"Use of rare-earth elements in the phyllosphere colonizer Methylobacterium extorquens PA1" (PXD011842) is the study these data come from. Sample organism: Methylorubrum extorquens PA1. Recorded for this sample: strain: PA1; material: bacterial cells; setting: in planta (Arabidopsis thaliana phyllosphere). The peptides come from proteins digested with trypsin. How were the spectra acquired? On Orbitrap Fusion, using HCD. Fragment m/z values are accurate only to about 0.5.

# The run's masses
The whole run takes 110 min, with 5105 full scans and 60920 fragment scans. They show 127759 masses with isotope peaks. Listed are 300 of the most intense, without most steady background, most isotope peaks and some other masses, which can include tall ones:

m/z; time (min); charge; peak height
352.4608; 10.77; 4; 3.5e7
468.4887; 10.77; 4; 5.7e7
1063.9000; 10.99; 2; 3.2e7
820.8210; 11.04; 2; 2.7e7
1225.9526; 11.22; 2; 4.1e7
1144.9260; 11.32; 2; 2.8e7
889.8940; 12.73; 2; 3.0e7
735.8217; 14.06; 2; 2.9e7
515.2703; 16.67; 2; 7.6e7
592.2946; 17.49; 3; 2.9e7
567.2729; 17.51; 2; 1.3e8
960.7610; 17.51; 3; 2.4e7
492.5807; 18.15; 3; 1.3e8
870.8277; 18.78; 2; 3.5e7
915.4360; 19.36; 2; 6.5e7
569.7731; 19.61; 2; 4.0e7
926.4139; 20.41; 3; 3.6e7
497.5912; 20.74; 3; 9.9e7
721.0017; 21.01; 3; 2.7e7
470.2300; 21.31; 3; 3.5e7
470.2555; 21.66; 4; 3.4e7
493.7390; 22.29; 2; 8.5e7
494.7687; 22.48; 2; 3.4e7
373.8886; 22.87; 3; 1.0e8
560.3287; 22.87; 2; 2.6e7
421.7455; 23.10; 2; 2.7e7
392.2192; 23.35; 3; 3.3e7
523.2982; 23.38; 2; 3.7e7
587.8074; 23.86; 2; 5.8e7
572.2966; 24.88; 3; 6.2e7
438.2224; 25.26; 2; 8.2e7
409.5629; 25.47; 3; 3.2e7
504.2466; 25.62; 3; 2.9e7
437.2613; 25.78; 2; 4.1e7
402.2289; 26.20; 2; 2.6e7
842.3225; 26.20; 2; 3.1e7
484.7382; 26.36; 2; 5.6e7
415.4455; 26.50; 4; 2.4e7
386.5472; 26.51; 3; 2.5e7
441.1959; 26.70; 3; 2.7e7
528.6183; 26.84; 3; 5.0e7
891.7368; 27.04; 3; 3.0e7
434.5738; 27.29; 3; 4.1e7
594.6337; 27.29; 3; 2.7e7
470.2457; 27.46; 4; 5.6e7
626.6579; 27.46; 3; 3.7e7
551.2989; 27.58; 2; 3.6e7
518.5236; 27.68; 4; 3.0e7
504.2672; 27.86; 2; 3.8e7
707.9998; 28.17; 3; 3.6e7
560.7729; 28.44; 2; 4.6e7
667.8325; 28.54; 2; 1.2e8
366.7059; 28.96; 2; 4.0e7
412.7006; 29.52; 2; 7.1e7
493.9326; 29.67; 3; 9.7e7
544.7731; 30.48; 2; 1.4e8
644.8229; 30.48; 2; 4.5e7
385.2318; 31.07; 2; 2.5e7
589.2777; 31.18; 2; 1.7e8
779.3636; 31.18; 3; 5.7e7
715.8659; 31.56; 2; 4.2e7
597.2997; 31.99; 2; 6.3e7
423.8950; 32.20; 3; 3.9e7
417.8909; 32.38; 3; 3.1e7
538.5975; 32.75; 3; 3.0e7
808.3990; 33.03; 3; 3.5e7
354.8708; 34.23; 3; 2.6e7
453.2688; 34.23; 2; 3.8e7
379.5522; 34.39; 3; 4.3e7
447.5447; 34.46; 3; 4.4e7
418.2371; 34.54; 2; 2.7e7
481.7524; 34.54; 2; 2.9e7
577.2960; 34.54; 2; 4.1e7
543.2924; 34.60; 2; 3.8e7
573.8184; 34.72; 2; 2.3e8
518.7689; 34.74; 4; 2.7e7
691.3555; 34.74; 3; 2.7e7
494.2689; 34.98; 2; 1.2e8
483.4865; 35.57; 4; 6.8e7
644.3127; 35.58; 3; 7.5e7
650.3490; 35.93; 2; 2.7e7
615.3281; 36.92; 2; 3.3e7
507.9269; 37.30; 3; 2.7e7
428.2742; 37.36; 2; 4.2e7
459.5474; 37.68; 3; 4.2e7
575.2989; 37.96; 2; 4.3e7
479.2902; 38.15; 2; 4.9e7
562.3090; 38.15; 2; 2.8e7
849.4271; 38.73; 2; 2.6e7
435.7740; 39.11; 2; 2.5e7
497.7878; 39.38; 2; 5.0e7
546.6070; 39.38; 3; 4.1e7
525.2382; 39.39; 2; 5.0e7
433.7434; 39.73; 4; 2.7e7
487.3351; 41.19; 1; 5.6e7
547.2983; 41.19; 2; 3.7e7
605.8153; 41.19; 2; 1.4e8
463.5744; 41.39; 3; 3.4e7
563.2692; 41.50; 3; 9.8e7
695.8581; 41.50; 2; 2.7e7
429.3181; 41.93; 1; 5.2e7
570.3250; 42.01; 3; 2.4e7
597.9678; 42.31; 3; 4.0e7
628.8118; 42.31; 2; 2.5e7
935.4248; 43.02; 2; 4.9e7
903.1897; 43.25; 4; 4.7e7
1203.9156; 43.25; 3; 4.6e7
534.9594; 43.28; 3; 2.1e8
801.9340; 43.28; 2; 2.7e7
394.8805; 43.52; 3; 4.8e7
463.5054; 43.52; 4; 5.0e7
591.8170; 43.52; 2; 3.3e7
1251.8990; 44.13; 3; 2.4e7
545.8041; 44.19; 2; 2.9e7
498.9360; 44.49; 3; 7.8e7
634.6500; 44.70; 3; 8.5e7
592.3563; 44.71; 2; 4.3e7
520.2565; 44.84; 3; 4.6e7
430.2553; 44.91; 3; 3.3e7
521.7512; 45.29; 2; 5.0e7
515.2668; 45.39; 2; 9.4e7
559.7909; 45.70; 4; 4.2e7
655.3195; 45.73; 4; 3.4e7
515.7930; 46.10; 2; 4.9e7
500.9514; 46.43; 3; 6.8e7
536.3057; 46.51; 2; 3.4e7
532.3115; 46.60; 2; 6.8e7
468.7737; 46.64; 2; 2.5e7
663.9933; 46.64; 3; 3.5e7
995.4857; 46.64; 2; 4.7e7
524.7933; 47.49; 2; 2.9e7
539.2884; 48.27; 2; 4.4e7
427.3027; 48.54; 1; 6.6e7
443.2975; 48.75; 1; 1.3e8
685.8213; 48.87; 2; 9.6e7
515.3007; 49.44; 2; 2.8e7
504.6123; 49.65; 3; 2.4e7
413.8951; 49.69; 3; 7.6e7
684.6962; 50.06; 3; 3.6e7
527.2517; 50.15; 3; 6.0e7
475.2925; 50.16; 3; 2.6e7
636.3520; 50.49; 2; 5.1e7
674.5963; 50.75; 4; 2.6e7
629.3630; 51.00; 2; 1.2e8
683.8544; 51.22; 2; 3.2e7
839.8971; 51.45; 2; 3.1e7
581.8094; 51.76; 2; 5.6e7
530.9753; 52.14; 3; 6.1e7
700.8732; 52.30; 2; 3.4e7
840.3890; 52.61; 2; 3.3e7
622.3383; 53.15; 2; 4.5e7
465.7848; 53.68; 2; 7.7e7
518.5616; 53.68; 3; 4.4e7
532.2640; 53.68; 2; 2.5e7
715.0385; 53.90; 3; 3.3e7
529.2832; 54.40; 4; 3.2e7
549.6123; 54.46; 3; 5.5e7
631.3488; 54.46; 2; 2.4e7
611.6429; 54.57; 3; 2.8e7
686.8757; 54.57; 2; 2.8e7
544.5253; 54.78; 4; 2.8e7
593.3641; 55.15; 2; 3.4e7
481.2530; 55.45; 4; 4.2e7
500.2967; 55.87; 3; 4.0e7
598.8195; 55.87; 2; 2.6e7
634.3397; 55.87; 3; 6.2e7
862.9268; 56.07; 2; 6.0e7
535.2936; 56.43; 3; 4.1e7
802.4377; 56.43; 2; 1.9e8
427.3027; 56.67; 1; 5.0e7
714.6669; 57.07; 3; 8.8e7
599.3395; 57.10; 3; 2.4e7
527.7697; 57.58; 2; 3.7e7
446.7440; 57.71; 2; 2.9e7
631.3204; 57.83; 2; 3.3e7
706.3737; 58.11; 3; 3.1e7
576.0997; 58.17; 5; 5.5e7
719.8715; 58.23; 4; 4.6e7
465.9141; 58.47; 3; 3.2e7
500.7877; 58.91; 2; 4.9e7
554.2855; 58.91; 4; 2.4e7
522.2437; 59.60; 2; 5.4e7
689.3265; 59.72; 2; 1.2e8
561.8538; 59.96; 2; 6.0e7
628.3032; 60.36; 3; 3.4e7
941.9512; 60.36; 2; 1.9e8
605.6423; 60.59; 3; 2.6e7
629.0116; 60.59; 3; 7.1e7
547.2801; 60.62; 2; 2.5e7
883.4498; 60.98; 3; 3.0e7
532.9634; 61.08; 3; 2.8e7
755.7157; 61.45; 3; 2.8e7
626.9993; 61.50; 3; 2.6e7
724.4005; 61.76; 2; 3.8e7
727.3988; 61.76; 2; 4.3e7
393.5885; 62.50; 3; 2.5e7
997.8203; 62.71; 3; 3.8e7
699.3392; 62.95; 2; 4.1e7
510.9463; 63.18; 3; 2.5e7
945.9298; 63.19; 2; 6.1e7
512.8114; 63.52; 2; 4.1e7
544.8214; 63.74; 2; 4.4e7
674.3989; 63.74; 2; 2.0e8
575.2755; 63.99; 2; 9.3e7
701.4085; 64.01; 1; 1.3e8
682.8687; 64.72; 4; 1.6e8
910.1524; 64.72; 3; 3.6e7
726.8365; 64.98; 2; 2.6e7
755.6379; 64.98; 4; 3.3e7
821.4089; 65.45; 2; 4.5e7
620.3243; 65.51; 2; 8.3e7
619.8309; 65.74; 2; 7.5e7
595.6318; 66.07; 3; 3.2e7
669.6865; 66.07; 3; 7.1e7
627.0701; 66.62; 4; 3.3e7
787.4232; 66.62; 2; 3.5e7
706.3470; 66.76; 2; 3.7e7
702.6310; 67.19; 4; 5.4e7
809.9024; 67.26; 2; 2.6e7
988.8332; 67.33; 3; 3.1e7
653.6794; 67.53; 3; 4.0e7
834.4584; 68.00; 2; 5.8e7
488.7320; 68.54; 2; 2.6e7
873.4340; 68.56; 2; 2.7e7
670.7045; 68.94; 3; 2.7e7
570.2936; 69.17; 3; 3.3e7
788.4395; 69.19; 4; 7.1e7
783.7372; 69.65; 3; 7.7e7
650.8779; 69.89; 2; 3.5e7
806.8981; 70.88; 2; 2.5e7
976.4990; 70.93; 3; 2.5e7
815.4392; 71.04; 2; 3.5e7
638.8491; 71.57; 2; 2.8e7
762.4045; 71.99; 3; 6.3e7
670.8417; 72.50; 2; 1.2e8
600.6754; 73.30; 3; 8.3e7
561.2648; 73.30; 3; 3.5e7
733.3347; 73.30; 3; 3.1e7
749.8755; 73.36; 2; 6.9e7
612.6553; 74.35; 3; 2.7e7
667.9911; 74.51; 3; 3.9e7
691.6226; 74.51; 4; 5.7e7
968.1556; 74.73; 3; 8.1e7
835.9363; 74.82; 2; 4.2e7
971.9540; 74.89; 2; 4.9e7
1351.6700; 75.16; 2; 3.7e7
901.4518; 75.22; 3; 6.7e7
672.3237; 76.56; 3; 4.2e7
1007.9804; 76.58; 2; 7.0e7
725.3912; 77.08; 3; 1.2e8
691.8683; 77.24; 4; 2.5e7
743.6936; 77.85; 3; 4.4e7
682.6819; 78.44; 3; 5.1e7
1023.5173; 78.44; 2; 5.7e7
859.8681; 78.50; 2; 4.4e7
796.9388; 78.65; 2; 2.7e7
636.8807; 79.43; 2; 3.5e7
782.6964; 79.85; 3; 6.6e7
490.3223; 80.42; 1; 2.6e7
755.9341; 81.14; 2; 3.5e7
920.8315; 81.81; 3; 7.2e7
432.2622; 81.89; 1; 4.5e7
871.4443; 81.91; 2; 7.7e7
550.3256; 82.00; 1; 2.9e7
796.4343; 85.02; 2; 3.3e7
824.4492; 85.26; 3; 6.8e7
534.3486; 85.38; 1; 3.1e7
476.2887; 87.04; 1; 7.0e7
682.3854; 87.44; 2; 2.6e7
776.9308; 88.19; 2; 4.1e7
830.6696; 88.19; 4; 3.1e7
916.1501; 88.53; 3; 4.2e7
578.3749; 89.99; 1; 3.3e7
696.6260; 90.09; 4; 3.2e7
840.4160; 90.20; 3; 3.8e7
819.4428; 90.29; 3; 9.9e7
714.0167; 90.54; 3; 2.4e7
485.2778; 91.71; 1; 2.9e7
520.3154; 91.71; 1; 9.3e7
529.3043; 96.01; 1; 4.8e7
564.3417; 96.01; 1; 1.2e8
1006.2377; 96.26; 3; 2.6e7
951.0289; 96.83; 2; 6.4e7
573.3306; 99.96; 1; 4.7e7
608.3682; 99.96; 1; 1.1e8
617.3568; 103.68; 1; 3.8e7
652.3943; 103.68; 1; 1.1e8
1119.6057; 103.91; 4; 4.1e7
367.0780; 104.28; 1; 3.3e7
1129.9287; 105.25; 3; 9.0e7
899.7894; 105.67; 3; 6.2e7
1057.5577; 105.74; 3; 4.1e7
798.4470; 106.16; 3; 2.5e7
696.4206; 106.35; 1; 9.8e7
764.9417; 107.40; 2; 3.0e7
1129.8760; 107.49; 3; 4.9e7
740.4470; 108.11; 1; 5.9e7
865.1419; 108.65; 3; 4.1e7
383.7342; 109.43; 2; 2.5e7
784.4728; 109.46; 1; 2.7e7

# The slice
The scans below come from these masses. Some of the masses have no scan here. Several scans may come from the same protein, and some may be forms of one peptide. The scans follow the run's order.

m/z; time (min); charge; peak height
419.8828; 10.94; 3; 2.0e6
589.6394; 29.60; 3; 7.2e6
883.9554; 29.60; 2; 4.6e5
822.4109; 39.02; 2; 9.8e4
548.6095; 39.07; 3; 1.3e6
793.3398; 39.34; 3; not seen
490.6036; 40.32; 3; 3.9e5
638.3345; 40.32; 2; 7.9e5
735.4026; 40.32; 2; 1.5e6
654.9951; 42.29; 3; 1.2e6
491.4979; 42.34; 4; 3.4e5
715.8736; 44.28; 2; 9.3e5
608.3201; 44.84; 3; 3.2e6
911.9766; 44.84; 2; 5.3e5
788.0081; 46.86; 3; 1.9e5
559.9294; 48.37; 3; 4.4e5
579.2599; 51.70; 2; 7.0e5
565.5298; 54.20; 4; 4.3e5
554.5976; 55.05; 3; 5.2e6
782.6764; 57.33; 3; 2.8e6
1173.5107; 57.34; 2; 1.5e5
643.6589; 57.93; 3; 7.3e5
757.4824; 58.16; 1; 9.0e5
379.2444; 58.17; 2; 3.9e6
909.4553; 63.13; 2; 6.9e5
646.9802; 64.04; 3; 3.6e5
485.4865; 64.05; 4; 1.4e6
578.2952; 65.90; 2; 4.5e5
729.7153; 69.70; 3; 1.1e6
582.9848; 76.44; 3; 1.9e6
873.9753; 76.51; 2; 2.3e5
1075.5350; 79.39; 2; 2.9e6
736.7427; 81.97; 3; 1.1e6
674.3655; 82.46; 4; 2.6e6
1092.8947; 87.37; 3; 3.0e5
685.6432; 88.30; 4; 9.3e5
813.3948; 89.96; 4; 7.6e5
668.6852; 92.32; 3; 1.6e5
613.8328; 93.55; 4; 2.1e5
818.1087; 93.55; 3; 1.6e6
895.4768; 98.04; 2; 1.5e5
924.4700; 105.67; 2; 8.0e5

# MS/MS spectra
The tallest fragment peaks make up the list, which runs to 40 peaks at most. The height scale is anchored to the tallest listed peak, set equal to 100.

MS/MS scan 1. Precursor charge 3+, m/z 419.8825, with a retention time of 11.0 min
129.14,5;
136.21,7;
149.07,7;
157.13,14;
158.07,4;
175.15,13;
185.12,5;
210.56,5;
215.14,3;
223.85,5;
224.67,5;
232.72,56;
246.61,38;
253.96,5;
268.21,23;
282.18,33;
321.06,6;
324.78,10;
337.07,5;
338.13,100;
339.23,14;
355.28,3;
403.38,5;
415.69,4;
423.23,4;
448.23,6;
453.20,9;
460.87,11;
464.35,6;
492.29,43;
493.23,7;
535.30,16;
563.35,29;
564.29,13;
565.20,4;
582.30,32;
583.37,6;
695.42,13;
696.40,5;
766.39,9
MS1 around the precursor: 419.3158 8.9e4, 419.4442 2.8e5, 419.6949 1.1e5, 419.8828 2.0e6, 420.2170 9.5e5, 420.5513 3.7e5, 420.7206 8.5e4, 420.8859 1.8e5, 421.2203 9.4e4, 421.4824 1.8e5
Peak labels: [(338.13, "y2"), (492.29, "b4"), (246.61, "b4^2"), (282.18, "b5^2"), (582.30, "y4"), (563.35, "b5"), (535.30, "a5"), (157.13, "y1-H2O"), (695.42, "y5"), (175.15, "y1"), (460.87, "b8^2"), (453.20, "y3"), (766.39, "y6"), (493.23, "b4 iso1"), (136.21, "imm(Y)"), (583.37, "y4 iso1"), (403.38, "b7^2"), (696.40, "y5 iso1"), (355.28, "b3")]
Candidate: PRTHAIEDYR
Posterior probability: 0.99

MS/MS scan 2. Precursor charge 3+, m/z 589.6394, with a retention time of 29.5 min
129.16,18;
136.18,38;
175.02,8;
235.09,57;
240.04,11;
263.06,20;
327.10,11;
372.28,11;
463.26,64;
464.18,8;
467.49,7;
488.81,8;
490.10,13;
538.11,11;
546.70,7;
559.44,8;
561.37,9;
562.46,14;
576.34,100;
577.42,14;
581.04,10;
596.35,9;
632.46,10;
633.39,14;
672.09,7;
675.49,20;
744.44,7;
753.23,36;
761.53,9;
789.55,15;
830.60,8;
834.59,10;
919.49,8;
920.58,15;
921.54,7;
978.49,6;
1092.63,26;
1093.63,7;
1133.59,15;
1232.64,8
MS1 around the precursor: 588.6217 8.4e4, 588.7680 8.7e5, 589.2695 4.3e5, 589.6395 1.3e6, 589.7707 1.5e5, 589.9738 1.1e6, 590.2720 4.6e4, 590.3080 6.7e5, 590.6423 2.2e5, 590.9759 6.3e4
Peak labels: [(576.34, "y5"), (463.26, "y4"), (235.09, "a2"), (136.18, "imm(Y)"), (753.23, "y15^2 or b15^2"), (1092.63, "b11"), (675.49, "y6"), (263.06, "b2"), (789.55, "y7"), (1133.59, "y11"), (577.42, "y5 iso1"), (490.10, "b10^2"), (834.59, "y16^2"), (596.35, "b12^2"), (175.02, "y1"), (464.18, "y4 iso1"), (1232.64, "y12"), (672.09, "y13-H2O^2"), (546.70, "b11^2"), (1093.63, "b11 iso1"), (978.49, "b10")]
Candidate: VYSGKVESGANVINSSR
Posterior probability: 0.99

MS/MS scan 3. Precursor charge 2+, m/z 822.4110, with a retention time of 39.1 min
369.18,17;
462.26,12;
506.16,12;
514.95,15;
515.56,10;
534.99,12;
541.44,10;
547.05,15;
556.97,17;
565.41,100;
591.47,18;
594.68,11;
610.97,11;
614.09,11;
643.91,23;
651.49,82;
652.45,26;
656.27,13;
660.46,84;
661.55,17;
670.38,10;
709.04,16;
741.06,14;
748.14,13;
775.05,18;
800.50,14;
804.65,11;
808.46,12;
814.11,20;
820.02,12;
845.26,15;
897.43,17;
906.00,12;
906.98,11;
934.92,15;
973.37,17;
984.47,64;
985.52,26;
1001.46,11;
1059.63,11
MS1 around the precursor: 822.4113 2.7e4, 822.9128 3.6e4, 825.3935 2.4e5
Peak labels: [(565.41, "y10^2"), (660.46, "y6"), (651.49, "y12^2"), (984.47, "b9"), (985.52, "b9 iso1"), (661.55, "y6 iso1"), (709.04, "y13^2"), (514.95, "b5 or y9^2")]
Candidate: VQDGDTPRDPVAFAR
Posterior probability: 0.90

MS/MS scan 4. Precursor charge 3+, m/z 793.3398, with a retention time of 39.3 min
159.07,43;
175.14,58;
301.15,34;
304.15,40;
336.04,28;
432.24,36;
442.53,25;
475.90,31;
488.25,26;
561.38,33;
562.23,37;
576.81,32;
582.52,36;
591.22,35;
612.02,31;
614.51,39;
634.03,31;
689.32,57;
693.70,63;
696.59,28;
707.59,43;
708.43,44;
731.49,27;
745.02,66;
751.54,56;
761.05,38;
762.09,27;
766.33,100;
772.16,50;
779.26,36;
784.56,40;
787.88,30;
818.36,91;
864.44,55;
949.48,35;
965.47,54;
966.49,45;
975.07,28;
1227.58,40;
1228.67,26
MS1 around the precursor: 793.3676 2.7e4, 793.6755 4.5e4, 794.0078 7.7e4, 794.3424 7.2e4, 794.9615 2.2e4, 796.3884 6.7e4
Peak labels: [(818.36, "y6"), (693.70, "y17^3"), (175.14, "y1"), (689.32, "y5"), (864.44, "b9"), (965.47, "y7 or b10"), (159.07, "imm(W)"), (707.59, "y10^2 or b13^2"), (304.15, "y2"), (1227.58, "b12"), (614.51, "b12^2"), (432.24, "y3"), (561.38, "y4"), (1228.67, "b12 iso1")]
Candidate: IGEVHEGAATM[Oxidation]DWM[Oxidation]EQEQER
Posterior probability: 0.95

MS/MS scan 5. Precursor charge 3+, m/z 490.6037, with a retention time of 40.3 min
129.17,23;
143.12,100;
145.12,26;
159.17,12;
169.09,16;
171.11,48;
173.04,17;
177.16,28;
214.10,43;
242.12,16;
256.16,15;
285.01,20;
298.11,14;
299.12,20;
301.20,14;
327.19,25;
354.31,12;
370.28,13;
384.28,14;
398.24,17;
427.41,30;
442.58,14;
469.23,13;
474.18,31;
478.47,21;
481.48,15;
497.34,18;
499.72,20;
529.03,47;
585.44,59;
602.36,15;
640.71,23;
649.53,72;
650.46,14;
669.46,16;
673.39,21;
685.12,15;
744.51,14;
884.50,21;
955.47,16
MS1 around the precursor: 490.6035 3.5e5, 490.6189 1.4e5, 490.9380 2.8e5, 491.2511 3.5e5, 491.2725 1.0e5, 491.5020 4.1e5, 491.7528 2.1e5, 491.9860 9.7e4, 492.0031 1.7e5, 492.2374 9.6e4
Peak labels: [(143.12, "a2"), (171.11, "b2"), (214.10, "a3"), (474.18, "y5"), (177.16, "y2"), (673.39, "y7"), (884.50, "y10-H2O"), (497.34, "b6"), (242.12, "b3"), (955.47, "y11-H2O"), (602.36, "y6"), (744.51, "y8"), (384.28, "b5")]
Candidate: AVAAALAGTAAKPAESA
Posterior probability: 0.99

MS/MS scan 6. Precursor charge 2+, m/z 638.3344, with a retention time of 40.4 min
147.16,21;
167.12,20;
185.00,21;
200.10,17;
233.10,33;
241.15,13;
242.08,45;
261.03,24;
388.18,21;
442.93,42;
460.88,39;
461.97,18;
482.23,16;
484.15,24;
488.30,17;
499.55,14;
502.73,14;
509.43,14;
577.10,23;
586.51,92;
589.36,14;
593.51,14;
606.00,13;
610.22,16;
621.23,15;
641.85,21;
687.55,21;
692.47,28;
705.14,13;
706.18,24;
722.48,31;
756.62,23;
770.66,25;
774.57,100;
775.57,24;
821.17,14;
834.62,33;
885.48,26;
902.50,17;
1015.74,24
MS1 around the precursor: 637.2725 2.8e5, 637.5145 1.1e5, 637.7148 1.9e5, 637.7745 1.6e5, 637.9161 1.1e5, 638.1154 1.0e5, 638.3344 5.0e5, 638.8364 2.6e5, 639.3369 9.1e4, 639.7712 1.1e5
Peak labels: [(774.57, "y7"), (586.51, "y5"), (442.93, "y8-H2O^2"), (233.10, "a2"), (775.57, "y7 iso1"), (1015.74, "y9"), (147.16, "y1"), (388.18, "y7^2 or y3"), (687.55, "y6"), (902.50, "y8"), (589.36, "b5"), (499.55, "y9-H2O^2")]
Candidate: EMLQSTPTLQK
Posterior probability: 0.99

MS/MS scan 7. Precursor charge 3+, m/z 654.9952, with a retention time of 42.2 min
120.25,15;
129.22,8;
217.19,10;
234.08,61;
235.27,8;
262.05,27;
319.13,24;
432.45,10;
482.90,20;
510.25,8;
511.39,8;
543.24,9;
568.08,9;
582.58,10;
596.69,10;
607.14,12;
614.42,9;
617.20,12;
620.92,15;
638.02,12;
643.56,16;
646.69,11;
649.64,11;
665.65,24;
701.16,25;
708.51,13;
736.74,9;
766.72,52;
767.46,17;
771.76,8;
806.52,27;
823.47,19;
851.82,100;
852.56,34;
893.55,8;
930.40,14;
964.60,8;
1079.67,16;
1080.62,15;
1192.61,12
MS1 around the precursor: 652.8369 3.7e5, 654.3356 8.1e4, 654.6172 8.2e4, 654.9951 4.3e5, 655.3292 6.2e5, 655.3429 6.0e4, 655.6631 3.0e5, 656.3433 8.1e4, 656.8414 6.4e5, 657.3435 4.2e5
Peak labels: [(851.82, "y16^2"), (234.08, "a2"), (766.72, "y14^2"), (262.05, "b2"), (701.16, "y13^2"), (665.65, "y12^2"), (319.13, "b3"), (482.90, "y9^2"), (1079.67, "y10"), (120.25, "imm(F)"), (708.51, "y6"), (1192.61, "y11"), (617.20, "y17^3 or b6-NH3"), (607.14, "y5"), (596.69, "y11^2"), (432.45, "b4"), (568.08, "y16^3"), (964.60, "y9"), (771.76, "b15-NH3^2"), (893.55, "y8")]
Candidate: NFGIMAHIDAGKTTTTER
Posterior probability: 0.99

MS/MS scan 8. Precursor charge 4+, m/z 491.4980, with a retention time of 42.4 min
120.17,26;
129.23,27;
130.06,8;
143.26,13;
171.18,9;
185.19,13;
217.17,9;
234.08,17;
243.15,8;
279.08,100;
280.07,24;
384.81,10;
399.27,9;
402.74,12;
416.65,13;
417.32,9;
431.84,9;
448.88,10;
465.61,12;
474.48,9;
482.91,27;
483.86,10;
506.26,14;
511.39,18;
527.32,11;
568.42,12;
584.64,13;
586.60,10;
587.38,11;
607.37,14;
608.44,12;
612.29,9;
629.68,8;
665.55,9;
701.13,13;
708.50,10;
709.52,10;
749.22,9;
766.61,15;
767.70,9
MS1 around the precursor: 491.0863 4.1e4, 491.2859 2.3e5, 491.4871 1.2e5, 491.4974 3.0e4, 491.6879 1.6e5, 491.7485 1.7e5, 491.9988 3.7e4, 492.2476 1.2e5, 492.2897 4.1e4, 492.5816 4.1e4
The same neutral mass as scan 7, in a different charge state and at about the same time. Shared peaks include scan 7's y5, y6, y9^2, y12^2, y13^2 and y14^2.
Peak labels: [(482.91, "y9^2"), (120.17, "imm(F)"), (234.08, "a2"), (766.61, "y14^2"), (607.37, "y5"), (506.26, "y4"), (701.13, "y13^2"), (708.50, "y6"), (665.55, "y12^2")]
Candidate: NFGIMAHIDAGKTTTTER
Posterior probability: 0.99

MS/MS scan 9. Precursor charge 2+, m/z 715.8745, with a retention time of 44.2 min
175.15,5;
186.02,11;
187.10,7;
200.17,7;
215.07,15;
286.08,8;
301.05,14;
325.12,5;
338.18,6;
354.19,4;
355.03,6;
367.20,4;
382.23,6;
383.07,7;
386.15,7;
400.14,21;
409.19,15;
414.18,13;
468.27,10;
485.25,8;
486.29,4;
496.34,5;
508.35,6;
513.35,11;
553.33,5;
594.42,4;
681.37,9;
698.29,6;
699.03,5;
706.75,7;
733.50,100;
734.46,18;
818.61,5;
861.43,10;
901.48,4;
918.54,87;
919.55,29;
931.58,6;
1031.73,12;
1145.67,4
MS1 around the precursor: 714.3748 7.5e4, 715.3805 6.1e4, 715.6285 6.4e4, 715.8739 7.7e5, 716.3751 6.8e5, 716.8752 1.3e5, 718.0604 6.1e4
Peak labels: [(733.50, "y6"), (918.54, "y8"), (919.55, "y8 iso1"), (400.14, "b4"), (734.46, "y6 iso1"), (409.19, "y3"), (215.07, "b2"), (1031.73, "y9"), (513.35, "b5"), (861.43, "y7"), (681.37, "b7-NH3"), (485.25, "a5"), (286.08, "b3"), (383.07, "b4-NH3"), (706.75, "precursor-H2O^2"), (382.23, "b4-H2O"), (508.35, "y4"), (338.18, "y2"), (698.29, "b7"), (175.15, "y1"), (496.34, "b5-NH3"), (553.33, "b6-NH3"), (901.48, "y8-NH3"), (367.20, "y6^2"), (1145.67, "y10")]
Candidate: VDANIGQPQVAYR
Posterior probability: 0.99

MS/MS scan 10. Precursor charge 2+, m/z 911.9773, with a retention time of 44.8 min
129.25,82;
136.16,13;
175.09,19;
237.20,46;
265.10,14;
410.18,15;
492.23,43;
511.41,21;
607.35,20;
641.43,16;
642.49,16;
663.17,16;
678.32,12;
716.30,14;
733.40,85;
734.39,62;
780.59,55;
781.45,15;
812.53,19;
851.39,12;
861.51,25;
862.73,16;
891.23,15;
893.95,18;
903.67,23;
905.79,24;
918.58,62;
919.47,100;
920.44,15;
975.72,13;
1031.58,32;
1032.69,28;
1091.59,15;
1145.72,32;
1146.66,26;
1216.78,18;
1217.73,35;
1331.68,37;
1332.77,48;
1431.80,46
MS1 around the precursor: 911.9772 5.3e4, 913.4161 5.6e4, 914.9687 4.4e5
Against scan 9, the neutral mass is about 392.21 Da heavier. Shared peaks include that scan's y1, y6, y7, y8, y9 and y10. Moved by the same mass: scan 9's b2 to 607.35 (b5 here), b3 to 678.32 (b6 here).
Peak labels: [(733.40, "y6"), (918.58, "y8"), (237.20, "a2"), (492.23, "b4"), (1331.68, "y12"), (1145.72, "y10"), (1031.58, "y9"), (1146.66, "y10 iso1"), (861.51, "y7"), (607.35, "b5"), (175.09, "y1"), (1216.78, "y11"), (716.30, "y13^2 or y6-NH3"), (265.10, "b2"), (136.16, "imm(Y)"), (678.32, "b6")]
Candidate: TYKVDANIGQPQVAYR
Posterior probability: 0.99

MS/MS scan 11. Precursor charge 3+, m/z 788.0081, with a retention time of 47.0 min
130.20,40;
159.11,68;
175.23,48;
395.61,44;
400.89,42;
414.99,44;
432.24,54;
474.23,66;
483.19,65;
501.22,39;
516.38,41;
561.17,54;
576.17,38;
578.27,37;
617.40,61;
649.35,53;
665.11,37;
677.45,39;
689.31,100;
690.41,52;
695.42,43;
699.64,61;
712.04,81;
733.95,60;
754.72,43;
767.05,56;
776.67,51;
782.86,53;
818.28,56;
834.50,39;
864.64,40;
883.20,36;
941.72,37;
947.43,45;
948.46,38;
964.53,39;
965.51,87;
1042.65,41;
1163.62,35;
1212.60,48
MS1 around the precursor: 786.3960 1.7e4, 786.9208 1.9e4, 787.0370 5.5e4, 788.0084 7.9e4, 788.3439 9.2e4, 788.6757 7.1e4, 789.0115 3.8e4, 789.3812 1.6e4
Compared with scan 4, this peptide measures about 16.00 Da lighter. Recurring here: that scan's y1, y3, y4, y5 and y6.
Peak labels: [(689.31, "y5"), (965.51, "y7 or b10"), (159.11, "imm(W)"), (483.19, "b10^2 or y7^2"), (699.64, "y10^2 or b13^2"), (818.28, "y6"), (432.24, "y3"), (561.17, "y4"), (690.41, "y5 iso1"), (175.23, "y1")]
Candidate: IGEVHEGAATMDWM[Oxidation]EQEQER
Posterior probability: 0.50
Could also be: IGEVHEGAATM[Oxidation]DWMEQEQER - 0.45
Localization is not certain.

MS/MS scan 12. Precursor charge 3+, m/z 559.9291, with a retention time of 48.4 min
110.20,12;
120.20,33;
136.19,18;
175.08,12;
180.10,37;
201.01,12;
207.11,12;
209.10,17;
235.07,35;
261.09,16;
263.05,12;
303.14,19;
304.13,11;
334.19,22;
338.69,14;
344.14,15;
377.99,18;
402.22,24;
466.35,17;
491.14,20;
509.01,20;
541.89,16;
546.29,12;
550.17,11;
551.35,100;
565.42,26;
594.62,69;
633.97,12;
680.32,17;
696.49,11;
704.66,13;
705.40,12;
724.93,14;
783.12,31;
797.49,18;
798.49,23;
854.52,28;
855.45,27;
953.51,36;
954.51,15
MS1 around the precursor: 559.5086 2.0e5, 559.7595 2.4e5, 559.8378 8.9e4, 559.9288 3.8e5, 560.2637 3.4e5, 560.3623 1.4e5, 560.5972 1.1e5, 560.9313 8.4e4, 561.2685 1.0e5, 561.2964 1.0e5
Peak labels: [(594.62, "y10^2"), (953.51, "y8"), (120.20, "imm(F)"), (783.12, "y13^2"), (854.52, "y7"), (491.14, "b4"), (797.49, "y6"), (261.09, "b2"), (954.51, "y8 iso1"), (110.20, "imm(H)"), (175.08, "y1"), (696.49, "y5")]
Candidate: IM[Oxidation]DDPHVGTITFC[Carbamidomethyl]R
Posterior probability: 0.99

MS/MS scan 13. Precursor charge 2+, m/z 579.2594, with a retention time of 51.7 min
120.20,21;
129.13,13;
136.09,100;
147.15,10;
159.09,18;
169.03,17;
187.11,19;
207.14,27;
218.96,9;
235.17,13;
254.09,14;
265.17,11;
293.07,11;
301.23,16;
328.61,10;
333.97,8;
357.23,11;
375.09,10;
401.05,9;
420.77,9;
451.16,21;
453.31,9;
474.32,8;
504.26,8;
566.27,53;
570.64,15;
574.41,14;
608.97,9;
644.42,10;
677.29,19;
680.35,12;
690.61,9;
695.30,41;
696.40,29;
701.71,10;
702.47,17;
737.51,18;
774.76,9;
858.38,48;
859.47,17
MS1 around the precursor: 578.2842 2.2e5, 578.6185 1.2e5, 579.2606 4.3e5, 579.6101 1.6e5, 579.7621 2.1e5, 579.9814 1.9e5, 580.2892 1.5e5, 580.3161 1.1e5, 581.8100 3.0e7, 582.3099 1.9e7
Peak labels: [(136.09, "imm(Y)"), (566.27, "y4"), (858.38, "y6"), (695.30, "y5"), (120.20, "imm(F)"), (451.16, "y3"), (677.29, "y5-H2O"), (187.11, "b2"), (159.09, "a2"), (859.47, "y6 iso1"), (169.03, "b2-H2O")]
Candidate: EGIYEDFER
Posterior probability: 0.99

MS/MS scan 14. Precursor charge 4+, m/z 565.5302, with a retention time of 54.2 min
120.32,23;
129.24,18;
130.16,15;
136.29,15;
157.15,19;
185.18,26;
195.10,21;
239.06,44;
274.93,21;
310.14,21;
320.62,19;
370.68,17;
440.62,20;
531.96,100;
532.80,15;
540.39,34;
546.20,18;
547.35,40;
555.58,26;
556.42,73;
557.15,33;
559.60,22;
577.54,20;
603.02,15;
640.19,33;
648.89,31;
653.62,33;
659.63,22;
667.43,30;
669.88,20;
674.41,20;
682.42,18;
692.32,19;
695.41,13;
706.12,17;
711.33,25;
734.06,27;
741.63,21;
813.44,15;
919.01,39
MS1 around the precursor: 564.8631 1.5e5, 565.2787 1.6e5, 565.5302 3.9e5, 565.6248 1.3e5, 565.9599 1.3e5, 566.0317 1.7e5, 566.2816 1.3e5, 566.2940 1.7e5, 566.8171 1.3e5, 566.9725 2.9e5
Peak labels: [(531.96, "y14^3"), (239.06, "b2"), (919.01, "y16^2"), (640.19, "y6"), (667.43, "b6"), (711.33, "y7"), (310.14, "b3"), (274.93, "y3"), (674.41, "y18^3"), (320.62, "y6^2")]
Candidate: THAIEDYRNFGIMAHIDAGK
Posterior probability: 0.90

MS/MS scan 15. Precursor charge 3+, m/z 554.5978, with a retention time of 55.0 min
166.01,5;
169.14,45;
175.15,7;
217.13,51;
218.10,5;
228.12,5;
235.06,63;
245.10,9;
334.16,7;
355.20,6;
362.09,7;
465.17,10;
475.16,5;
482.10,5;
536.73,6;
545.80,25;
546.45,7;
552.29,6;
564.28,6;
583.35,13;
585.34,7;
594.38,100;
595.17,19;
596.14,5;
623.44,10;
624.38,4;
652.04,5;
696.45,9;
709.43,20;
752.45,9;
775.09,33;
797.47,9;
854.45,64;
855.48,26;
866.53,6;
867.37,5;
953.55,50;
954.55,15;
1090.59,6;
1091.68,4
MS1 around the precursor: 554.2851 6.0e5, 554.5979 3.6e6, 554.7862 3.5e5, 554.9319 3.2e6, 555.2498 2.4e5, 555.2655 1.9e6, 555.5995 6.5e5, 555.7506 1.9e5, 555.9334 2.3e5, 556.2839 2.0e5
Relative to scan 12, this peptide measures about 15.99 Da lighter. Recurring here: scan 12's y1, y5, y6, y7, y8 and y10^2. Shifted by that mass, divided by the ion's charge: that scan's b2 to 245.10, b4 to 475.16, y13^2 to 775.09.
Peak labels: [(594.38, "y10^2"), (854.45, "y7"), (217.13, "a2"), (953.55, "y8"), (775.09, "y13^2"), (855.48, "y7 iso1"), (545.80, "y9^2"), (709.43, "b6 or y12^2"), (954.55, "y8 iso1"), (583.35, "y4"), (465.17, "y3-NH3"), (696.45, "y5"), (245.10, "b2"), (797.47, "y6"), (175.15, "y1"), (585.34, "y10-H2O^2"), (355.20, "b6^2"), (1090.59, "y9"), (475.16, "b4"), (652.04, "y11^2"), (1091.68, "y9 iso1")]
Candidate: IMDDPHVGTITFC[Carbamidomethyl]R
Posterior probability: 0.99

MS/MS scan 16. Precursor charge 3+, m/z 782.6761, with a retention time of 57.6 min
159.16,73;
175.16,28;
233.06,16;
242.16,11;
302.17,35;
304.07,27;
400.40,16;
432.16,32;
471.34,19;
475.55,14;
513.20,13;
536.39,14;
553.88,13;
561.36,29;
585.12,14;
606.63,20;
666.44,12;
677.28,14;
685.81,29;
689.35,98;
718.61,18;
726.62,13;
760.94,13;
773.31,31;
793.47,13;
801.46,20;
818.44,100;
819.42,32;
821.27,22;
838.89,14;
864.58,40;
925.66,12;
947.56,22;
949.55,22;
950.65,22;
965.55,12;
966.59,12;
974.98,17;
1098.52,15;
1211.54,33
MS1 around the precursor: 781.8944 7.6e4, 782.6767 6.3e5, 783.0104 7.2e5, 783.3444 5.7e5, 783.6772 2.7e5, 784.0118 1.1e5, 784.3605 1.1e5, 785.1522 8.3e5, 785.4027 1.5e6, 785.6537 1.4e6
Compared with scan 4, this peptide measures about 31.99 Da lighter. Shared peaks include that scan's b9, y1, y2, y3, y4, y5 and y6.
Peak labels: [(818.44, "y6"), (689.35, "y5"), (159.16, "imm(W)"), (864.58, "b9"), (1211.54, "b12"), (432.16, "y3"), (819.42, "y6 iso1"), (561.36, "y4"), (175.16, "y1"), (304.07, "y2"), (949.55, "y7"), (947.56, "b10-H2O"), (606.63, "b12^2"), (801.46, "y6-NH3"), (536.39, "b5"), (475.55, "y7^2"), (793.47, "b8"), (965.55, "b10")]
Candidate: IGEVHEGAATMDWMEQEQER
Posterior probability: 0.99

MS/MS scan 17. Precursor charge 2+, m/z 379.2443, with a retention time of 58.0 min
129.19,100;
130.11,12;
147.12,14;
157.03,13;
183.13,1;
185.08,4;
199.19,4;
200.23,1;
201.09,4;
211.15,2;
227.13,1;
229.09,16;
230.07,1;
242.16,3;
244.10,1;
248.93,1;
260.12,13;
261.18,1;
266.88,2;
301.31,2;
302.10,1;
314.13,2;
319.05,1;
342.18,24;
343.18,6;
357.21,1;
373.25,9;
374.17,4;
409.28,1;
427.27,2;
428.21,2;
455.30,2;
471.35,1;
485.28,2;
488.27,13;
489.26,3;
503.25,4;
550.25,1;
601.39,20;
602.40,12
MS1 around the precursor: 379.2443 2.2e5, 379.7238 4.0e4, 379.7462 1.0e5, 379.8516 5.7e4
Peak labels: [(129.19, "a2"), (601.39, "y5"), (147.12, "y1"), (488.27, "y4"), (157.03, "b2"), (260.12, "y2"), (373.25, "y3"), (489.26, "y4 iso1")]
Candidate: GVIDLIK
Posterior probability: 0.98

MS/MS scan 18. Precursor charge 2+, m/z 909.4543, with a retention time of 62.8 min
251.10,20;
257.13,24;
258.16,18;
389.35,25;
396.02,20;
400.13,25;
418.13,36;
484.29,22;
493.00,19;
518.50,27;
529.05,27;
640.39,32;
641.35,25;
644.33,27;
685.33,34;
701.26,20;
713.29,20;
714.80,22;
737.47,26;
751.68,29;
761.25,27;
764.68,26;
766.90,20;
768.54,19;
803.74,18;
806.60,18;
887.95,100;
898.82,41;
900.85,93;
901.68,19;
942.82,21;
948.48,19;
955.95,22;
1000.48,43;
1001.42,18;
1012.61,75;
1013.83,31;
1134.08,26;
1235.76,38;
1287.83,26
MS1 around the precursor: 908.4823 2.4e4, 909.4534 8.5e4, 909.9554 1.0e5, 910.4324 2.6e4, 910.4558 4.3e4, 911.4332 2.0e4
Peak labels: [(900.85, "precursor-H2O^2"), (1012.61, "y9"), (418.13, "b4"), (751.68, "y13^2"), (644.33, "y11^2"), (1287.83, "y11"), (389.35, "y3"), (400.13, "b4-H2O"), (484.29, "y4-H2O"), (701.26, "y12^2")]
Candidate: [Carbamyl]-TGDTLC[Carbamidomethyl]DPKDAVILEK
Posterior probability: 0.35
Could also be: other - 0.65

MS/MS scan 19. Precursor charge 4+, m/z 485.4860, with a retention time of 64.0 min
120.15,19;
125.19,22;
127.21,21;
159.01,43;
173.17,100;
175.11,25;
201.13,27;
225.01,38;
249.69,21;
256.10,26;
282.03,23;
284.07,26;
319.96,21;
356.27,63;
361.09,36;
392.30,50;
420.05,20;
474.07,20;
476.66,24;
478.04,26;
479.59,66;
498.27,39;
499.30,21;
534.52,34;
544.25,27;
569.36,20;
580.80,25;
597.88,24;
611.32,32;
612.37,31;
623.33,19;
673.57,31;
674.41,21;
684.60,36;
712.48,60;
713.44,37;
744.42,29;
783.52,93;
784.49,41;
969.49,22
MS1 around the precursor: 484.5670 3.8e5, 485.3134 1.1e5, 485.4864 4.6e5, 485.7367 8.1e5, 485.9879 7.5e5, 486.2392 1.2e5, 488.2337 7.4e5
Peak labels: [(173.17, "a2"), (783.52, "y6"), (356.27, "y8^3"), (712.48, "y5"), (392.30, "y6^2"), (159.01, "imm(W)"), (784.49, "y6 iso1"), (498.27, "y3"), (361.09, "y2"), (611.32, "y4"), (744.42, "b7"), (201.13, "b2"), (175.11, "y1"), (969.49, "y7"), (249.69, "y3^2"), (120.15, "imm(F)")]
Candidate: TVSHGFDEPWATLHWR
Posterior probability: 0.99

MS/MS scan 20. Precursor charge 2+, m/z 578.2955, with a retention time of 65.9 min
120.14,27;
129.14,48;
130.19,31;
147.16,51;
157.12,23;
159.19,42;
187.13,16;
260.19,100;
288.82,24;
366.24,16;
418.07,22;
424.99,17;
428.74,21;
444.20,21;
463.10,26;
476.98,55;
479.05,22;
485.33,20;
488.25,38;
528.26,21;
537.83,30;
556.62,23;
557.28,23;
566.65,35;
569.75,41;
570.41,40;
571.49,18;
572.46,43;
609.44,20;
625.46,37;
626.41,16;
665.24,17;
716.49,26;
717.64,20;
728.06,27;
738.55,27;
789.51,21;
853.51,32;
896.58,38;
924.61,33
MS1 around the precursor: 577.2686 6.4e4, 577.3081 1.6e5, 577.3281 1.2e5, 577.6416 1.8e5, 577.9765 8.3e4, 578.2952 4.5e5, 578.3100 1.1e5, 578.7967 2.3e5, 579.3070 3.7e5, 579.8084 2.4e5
Peak labels: [(260.19, "y2"), (147.16, "y1"), (129.14, "y1-H2O"), (569.75, "precursor-H2O^2"), (488.25, "y4"), (896.58, "b8"), (625.46, "y5"), (924.61, "y8"), (738.55, "y6"), (463.10, "y8^2"), (418.07, "b4"), (528.26, "y9^2"), (626.41, "y5 iso1")]
Candidate: [Carbamyl]-GMGELHLDIK
Posterior probability: 0.85
Could also be: other - 0.15

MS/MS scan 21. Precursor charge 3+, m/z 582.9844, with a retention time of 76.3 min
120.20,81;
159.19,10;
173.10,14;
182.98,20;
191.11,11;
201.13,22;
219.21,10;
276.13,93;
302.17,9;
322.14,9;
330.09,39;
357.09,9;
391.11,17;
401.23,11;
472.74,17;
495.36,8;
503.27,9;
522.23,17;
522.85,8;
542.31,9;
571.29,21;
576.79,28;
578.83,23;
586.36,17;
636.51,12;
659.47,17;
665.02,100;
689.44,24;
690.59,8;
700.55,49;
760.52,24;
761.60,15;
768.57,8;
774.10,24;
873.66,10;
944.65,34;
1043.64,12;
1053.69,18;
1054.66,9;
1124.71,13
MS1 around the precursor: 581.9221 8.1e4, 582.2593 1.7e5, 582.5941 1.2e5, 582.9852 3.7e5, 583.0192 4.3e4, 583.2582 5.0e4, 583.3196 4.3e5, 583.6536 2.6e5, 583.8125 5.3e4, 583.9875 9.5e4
Peak labels: [(665.02, "y13^2"), (276.13, "y2"), (120.20, "imm(F)"), (700.55, "y14^2"), (330.09, "b3-H2O"), (944.65, "y9"), (689.44, "y6"), (774.10, "y15^2"), (760.52, "y7"), (578.83, "y11^2"), (201.13, "b2"), (182.98, "b2-H2O"), (391.11, "y3"), (522.23, "y10^2"), (472.74, "y9^2"), (761.60, "y7 iso1"), (173.10, "a2"), (636.51, "y12^2"), (1043.64, "y10"), (401.23, "b4-H2O"), (873.66, "y8"), (690.59, "y6 iso1")]
Candidate: EAFAGDIVALAGLKDTR
Posterior probability: 0.99

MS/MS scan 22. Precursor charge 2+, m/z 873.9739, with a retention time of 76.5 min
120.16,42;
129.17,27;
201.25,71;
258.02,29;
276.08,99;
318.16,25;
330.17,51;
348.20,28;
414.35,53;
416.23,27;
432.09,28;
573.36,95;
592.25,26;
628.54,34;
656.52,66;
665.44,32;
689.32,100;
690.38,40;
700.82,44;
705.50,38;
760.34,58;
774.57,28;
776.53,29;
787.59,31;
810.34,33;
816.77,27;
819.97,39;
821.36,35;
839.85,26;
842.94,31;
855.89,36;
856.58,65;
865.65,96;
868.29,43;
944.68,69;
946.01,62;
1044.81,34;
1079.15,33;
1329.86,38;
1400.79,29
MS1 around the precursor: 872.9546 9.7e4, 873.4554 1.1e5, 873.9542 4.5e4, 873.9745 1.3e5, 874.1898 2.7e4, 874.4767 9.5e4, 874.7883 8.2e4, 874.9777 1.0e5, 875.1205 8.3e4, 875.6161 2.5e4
Same neutral mass as scan 21, at another charge and at about the same time. The peaks in common include scan 21's y2, y6, y7, y9 and y14^2.
Peak labels: [(689.32, "y6"), (276.08, "y2"), (944.68, "y9"), (760.34, "y7"), (330.17, "b3-H2O"), (700.82, "y14^2"), (120.16, "imm(F)"), (690.38, "y6 iso1"), (258.02, "y2-H2O"), (348.20, "b3")]
Candidate: EAFAGDIVALAGLKDTR
Posterior probability: 0.90

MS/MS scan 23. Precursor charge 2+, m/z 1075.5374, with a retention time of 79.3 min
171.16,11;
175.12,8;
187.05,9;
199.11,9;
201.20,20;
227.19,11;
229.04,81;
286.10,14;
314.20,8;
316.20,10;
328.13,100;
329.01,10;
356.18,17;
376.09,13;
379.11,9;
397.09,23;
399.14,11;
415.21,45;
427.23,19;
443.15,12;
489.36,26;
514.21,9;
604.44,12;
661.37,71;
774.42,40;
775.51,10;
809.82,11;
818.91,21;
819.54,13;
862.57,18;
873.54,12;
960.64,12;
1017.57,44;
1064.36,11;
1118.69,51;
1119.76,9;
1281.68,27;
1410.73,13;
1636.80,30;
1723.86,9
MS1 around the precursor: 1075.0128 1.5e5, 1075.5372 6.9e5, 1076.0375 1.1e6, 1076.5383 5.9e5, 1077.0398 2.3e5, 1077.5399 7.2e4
Peak labels: [(328.13, "b3"), (229.04, "b2"), (661.37, "y6"), (1118.69, "y11"), (1017.57, "y10"), (774.42, "y7"), (1636.80, "y15"), (1281.68, "y12"), (489.36, "y4"), (818.91, "y15^2"), (201.20, "a2"), (427.23, "b4"), (862.57, "y16^2"), (1410.73, "y13"), (376.09, "y3"), (960.64, "y9"), (604.44, "y5"), (873.54, "y8"), (775.51, "y7 iso1"), (1119.76, "y11 iso1"), (1723.86, "y16"), (514.21, "b5"), (175.12, "y1")]
Candidate: VEVVSPEEYTGSVIGDLNSR
Posterior probability: 0.99

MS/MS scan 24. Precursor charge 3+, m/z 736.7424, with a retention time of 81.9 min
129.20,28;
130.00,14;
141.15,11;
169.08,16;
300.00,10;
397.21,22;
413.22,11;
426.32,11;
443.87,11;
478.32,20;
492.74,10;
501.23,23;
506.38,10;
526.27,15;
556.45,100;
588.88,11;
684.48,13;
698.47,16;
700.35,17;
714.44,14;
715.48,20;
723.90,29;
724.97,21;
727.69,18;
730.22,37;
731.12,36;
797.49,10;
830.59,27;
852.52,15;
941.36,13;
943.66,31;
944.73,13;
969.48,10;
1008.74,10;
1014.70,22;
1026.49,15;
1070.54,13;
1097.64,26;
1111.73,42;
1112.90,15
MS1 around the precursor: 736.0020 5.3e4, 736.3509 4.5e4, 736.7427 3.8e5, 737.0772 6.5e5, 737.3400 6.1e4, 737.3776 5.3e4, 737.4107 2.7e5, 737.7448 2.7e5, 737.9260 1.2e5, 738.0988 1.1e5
Peak labels: [(556.45, "y11^2"), (1111.73, "y11"), (943.66, "y9"), (129.20, "y1-H2O"), (830.59, "y8"), (1097.64, "b11"), (1014.70, "y10"), (715.48, "y7"), (478.32, "b9^2"), (727.69, "y15^2"), (698.47, "y7-NH3"), (1026.49, "b10"), (1112.90, "y11 iso1"), (944.73, "y9 iso1"), (588.88, "b12-H2O^2")]
Candidate: LKPEGETAEAAPALDTLVAALK
Posterior probability: 0.99

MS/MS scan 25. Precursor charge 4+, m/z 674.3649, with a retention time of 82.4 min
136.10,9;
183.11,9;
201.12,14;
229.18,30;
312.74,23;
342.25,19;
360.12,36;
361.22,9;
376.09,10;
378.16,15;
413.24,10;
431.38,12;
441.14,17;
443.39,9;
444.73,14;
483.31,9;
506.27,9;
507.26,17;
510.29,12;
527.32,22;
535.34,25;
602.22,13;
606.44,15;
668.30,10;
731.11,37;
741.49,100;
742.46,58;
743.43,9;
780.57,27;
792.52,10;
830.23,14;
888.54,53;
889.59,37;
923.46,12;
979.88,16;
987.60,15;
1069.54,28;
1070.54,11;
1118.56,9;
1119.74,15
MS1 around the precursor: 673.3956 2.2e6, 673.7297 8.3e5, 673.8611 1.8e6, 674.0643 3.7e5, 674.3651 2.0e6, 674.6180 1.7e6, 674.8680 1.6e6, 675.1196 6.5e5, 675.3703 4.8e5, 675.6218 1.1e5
Peak labels: [(731.11, "y13^2"), (1069.54, "y10"), (780.57, "y14^2"), (535.34, "y10^2"), (312.74, "b6^2"), (527.32, "b5"), (979.88, "y18^2"), (606.44, "b6-H2O"), (830.23, "y15^2"), (602.22, "y5"), (923.46, "y17^2"), (510.29, "b5-NH3"), (1070.54, "y10 iso1"), (136.10, "imm(Y)"), (1118.56, "b11-NH3"), (483.31, "b9^2"), (443.39, "y8^2 or y12-H2O^3")]
Candidate: NKGVQPLLDAVVDYLPSPADRGEIK
Posterior probability: 0.90

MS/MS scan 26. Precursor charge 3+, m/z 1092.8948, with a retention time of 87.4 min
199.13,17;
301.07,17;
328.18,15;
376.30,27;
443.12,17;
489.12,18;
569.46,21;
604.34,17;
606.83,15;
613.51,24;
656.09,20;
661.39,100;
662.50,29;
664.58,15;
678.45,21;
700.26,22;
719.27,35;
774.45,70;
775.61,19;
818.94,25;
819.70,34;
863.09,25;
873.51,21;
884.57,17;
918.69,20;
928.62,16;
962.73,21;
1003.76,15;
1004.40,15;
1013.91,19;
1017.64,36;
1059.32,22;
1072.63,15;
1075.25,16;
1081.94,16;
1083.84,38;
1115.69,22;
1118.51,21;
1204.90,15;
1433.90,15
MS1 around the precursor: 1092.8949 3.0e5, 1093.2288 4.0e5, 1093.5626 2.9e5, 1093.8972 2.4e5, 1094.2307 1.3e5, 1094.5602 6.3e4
Relative to scan 23, the neutral mass is about 1126.60 Da heavier. Recurring here: that scan's y4, y5, y6, y7, y8, y10, y11 and y15^2.
Peak labels: [(661.39, "y6"), (774.45, "y7"), (1017.64, "y10"), (662.50, "y6 iso1"), (376.30, "y3"), (818.94, "y15^2"), (1118.51, "y11"), (873.51, "y8"), (678.45, "b13^2"), (775.61, "y7 iso1"), (489.12, "y4"), (604.34, "y5"), (301.07, "b4")]
Candidate: GGSVLLEPVM[Oxidation]KVEVVSPEEYTGSVIGDLNSR
Posterior probability: 0.90

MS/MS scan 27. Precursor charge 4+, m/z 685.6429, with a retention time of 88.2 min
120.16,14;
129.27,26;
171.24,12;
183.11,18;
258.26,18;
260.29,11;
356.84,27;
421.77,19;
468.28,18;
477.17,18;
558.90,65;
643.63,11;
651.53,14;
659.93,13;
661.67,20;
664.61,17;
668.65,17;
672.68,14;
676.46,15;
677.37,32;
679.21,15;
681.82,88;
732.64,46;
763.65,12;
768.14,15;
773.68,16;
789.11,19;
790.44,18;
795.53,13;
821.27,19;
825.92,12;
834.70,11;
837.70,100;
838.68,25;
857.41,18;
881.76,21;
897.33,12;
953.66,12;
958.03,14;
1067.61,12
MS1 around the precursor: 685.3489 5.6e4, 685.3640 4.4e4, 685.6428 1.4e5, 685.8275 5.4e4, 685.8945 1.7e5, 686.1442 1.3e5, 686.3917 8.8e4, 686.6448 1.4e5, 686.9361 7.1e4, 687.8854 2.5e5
Peak labels: [(837.70, "y16^2"), (558.90, "y16^3"), (732.64, "y14^2"), (356.84, "b7^2"), (789.11, "y15^2"), (477.17, "b9^2"), (857.41, "y24^3"), (668.65, "y12^2"), (120.16, "imm(F)"), (958.03, "y18^2"), (795.53, "y22^3"), (171.24, "b2"), (953.66, "b9"), (260.29, "y2")]
Candidate: VAGKPVC[Carbamidomethyl]LQLPIGAESSFKGVIDLIK
Posterior probability: 0.90

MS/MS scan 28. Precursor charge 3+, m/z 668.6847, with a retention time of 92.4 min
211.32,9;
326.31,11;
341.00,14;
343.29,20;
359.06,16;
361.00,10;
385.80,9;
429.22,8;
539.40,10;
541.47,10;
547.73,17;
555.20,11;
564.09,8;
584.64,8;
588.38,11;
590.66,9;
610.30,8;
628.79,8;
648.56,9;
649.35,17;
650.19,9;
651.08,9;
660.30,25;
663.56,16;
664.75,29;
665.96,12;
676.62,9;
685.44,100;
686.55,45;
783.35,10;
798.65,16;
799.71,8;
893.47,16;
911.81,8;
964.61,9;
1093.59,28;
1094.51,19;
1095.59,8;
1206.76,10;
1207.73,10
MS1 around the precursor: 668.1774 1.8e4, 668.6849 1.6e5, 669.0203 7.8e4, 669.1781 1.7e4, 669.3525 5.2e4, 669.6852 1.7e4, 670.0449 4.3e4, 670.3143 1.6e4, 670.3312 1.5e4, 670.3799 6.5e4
Peak labels: [(685.44, "y5"), (686.55, "y5 iso1"), (1093.59, "b9"), (660.30, "b11^2"), (343.29, "y5^2"), (1094.51, "b9 iso1"), (649.35, "b5"), (798.65, "y6"), (893.47, "b7"), (588.38, "y4"), (1206.76, "b10"), (650.19, "b5 iso1"), (964.61, "b8"), (799.71, "y6 iso1")]
Candidate: RMFITDEAELLPNWLR
Posterior probability: 0.90

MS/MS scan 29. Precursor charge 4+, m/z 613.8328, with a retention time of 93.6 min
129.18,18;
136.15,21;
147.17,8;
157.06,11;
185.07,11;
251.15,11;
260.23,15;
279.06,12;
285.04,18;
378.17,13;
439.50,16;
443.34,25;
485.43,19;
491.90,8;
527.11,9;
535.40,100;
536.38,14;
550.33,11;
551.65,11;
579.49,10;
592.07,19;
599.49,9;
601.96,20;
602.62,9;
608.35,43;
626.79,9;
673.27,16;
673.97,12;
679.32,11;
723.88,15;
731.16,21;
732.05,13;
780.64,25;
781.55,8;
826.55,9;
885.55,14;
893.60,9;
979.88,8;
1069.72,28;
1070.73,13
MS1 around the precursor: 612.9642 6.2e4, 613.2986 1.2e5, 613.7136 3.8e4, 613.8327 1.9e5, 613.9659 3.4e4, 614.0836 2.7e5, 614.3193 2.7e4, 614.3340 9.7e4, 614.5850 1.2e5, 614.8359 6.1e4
Relative to scan 25, this peptide measures about 242.13 Da lighter. Shared peaks include scan 25's y10, y10^2, y13^2, y14^2 and y18^2. Shifted by that mass: scan 25's b5 to 285.04 (b3 here).
Peak labels: [(535.40, "y10^2"), (608.35, "b6"), (1069.72, "y10"), (443.34, "y8^2 or y12-H2O^3"), (780.64, "y14^2"), (731.16, "y13^2"), (136.15, "imm(Y)"), (592.07, "y11^2"), (129.18, "a2 or y1-H2O"), (285.04, "b3"), (673.27, "y12^2"), (260.23, "y2"), (885.55, "y8"), (1070.73, "y10 iso1"), (157.06, "b2"), (893.60, "b9"), (626.79, "b12-H2O^2"), (979.88, "y18^2"), (147.17, "y1")]
Candidate: GVQPLLDAVVDYLPSPADRGEIK
Posterior probability: 0.99

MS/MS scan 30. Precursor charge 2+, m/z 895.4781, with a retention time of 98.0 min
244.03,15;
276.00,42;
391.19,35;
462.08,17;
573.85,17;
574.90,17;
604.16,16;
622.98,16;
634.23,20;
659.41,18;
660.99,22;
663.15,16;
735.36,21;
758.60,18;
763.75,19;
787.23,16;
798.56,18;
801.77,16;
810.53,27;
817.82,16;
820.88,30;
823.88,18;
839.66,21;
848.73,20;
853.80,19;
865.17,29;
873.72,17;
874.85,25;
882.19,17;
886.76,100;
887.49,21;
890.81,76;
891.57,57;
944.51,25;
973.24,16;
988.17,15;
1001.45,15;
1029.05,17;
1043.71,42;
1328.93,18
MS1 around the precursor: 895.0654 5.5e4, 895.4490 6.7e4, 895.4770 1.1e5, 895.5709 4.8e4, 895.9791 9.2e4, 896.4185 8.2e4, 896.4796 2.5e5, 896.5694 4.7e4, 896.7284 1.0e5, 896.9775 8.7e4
Compared with scan 21, this peptide measures about 43.01 Da heavier. The peaks in common include scan 21's y2, y9 and y10. Shifted by that mass: that scan's b2 to 244.03.
Peak labels: [(886.76, "precursor-H2O^2"), (1043.71, "y10"), (276.00, "y2"), (391.19, "y3 or b3"), (944.51, "y9"), (634.23, "b6"), (462.08, "b4"), (244.03, "b2")]
Candidate: [Carbamyl]-EAFAGDIVALAGLKDTR
Posterior probability: 0.85
Could also be: other - 0.15

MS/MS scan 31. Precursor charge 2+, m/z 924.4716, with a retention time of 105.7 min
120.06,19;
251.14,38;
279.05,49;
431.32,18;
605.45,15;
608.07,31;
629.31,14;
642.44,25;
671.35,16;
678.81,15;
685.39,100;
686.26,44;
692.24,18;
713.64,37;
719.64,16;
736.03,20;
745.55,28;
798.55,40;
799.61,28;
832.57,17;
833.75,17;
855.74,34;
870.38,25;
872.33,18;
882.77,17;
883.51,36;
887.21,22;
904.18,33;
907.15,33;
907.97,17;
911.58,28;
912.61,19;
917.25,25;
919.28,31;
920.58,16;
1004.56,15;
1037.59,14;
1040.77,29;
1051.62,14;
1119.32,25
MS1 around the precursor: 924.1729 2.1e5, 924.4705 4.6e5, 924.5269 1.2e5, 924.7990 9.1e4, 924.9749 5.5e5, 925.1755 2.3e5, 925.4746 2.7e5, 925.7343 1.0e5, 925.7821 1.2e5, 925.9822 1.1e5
Peak labels: [(685.39, "y5"), (279.05, "b2"), (686.26, "y5 iso1"), (798.55, "y6"), (251.14, "a2"), (608.07, "b5"), (1040.77, "y8"), (911.58, "y7"), (912.61, "y7 iso1"), (120.06, "imm(F)")]
Candidate: MFITDEAELLPNWLR
Posterior probability: 0.99

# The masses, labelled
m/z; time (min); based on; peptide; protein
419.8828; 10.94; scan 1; PRTHAIEDYR; fusA
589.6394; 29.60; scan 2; VYSGKVESGANVINSSR; fusA
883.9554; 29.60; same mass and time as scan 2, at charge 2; VYSGKVESGANVINSSR; fusA
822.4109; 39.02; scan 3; VQDGDTPRDPVAFAR; htpG
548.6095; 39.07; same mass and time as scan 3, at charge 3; VQDGDTPRDPVAFAR; htpG
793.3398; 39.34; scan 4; IGEVHEGAATM[Oxidation]DWM[Oxidation]EQEQER; fusA
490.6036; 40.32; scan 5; AVAAALAGTAAKPAESA; htpG
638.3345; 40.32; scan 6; EMLQSTPTLQK; htpG
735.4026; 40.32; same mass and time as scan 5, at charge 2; AVAAALAGTAAKPAESA; htpG
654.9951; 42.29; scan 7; NFGIMAHIDAGKTTTTER; fusA
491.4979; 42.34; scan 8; NFGIMAHIDAGKTTTTER; fusA
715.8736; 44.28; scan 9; VDANIGQPQVAYR; fusA
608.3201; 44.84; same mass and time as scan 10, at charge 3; TYKVDANIGQPQVAYR; fusA
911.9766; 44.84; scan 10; TYKVDANIGQPQVAYR; fusA
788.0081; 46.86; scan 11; IGEVHEGAATMDWM[Oxidation]EQEQER (site uncertain); fusA
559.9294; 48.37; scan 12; IM[Oxidation]DDPHVGTITFC[Carbamidomethyl]R; fusA
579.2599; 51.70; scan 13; EGIYEDFER; htpG
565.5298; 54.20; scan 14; THAIEDYRNFGIMAHIDAGK; fusA
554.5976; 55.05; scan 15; IMDDPHVGTITFC[Carbamidomethyl]R; fusA
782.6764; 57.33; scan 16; IGEVHEGAATMDWMEQEQER; fusA
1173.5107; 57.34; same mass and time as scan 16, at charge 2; IGEVHEGAATMDWMEQEQER; fusA
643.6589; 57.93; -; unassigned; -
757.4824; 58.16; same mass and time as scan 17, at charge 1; GVIDLIK; fusA
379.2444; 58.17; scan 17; GVIDLIK; fusA
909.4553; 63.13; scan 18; [Carbamyl]-TGDTLC[Carbamidomethyl]DPKDAVILEK (only a guess); fusA, if the peptide is right
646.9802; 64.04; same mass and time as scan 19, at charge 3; TVSHGFDEPWATLHWR; htpG
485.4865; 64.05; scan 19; TVSHGFDEPWATLHWR; htpG
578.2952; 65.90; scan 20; [Carbamyl]-GMGELHLDIK; fusA
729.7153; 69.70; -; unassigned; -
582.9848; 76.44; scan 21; EAFAGDIVALAGLKDTR; fusA
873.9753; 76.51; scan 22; EAFAGDIVALAGLKDTR; fusA
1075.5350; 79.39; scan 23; VEVVSPEEYTGSVIGDLNSR; fusA
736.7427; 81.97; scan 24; LKPEGETAEAAPALDTLVAALK; htpG
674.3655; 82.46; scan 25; NKGVQPLLDAVVDYLPSPADRGEIK; fusA
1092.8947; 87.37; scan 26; GGSVLLEPVM[Oxidation]KVEVVSPEEYTGSVIGDLNSR; fusA
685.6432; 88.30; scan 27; VAGKPVC[Carbamidomethyl]LQLPIGAESSFKGVIDLIK; fusA
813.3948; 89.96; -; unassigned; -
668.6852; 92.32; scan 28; RMFITDEAELLPNWLR; htpG
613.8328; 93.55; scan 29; GVQPLLDAVVDYLPSPADRGEIK; fusA
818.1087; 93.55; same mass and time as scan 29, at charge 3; GVQPLLDAVVDYLPSPADRGEIK; fusA
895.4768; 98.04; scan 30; [Carbamyl]-EAFAGDIVALAGLKDTR; fusA
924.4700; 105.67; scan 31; MFITDEAELLPNWLR; htpG

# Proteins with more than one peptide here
- Scans 1, 2, 4, 7, 8, 9, 10, 11, 12, 14, 15, 16, 17, 20, 21, 22, 23, 25, 26, 27, 29 and 30: 16 peptides of Elongation factor G (fusA, A9W4P8, Methylorubrum extorquens). These scans cover residues 2-29, 40-59, 155-180, 265-289, 316-346, 368-384, 452-461, 468-483 and 596-626 of its 691 residues. Scan 18 may belong here too.
- Scans 3, 5, 6, 13, 19, 24, 28 and 31: 8 peptides of Chaperone protein HtpG (htpG, A9W1H7, Methylorubrum extorquens). These scans cover residues 248-263, 299-314, 332-342, 381-389, 487-508 and 595-626 of its 626 residues.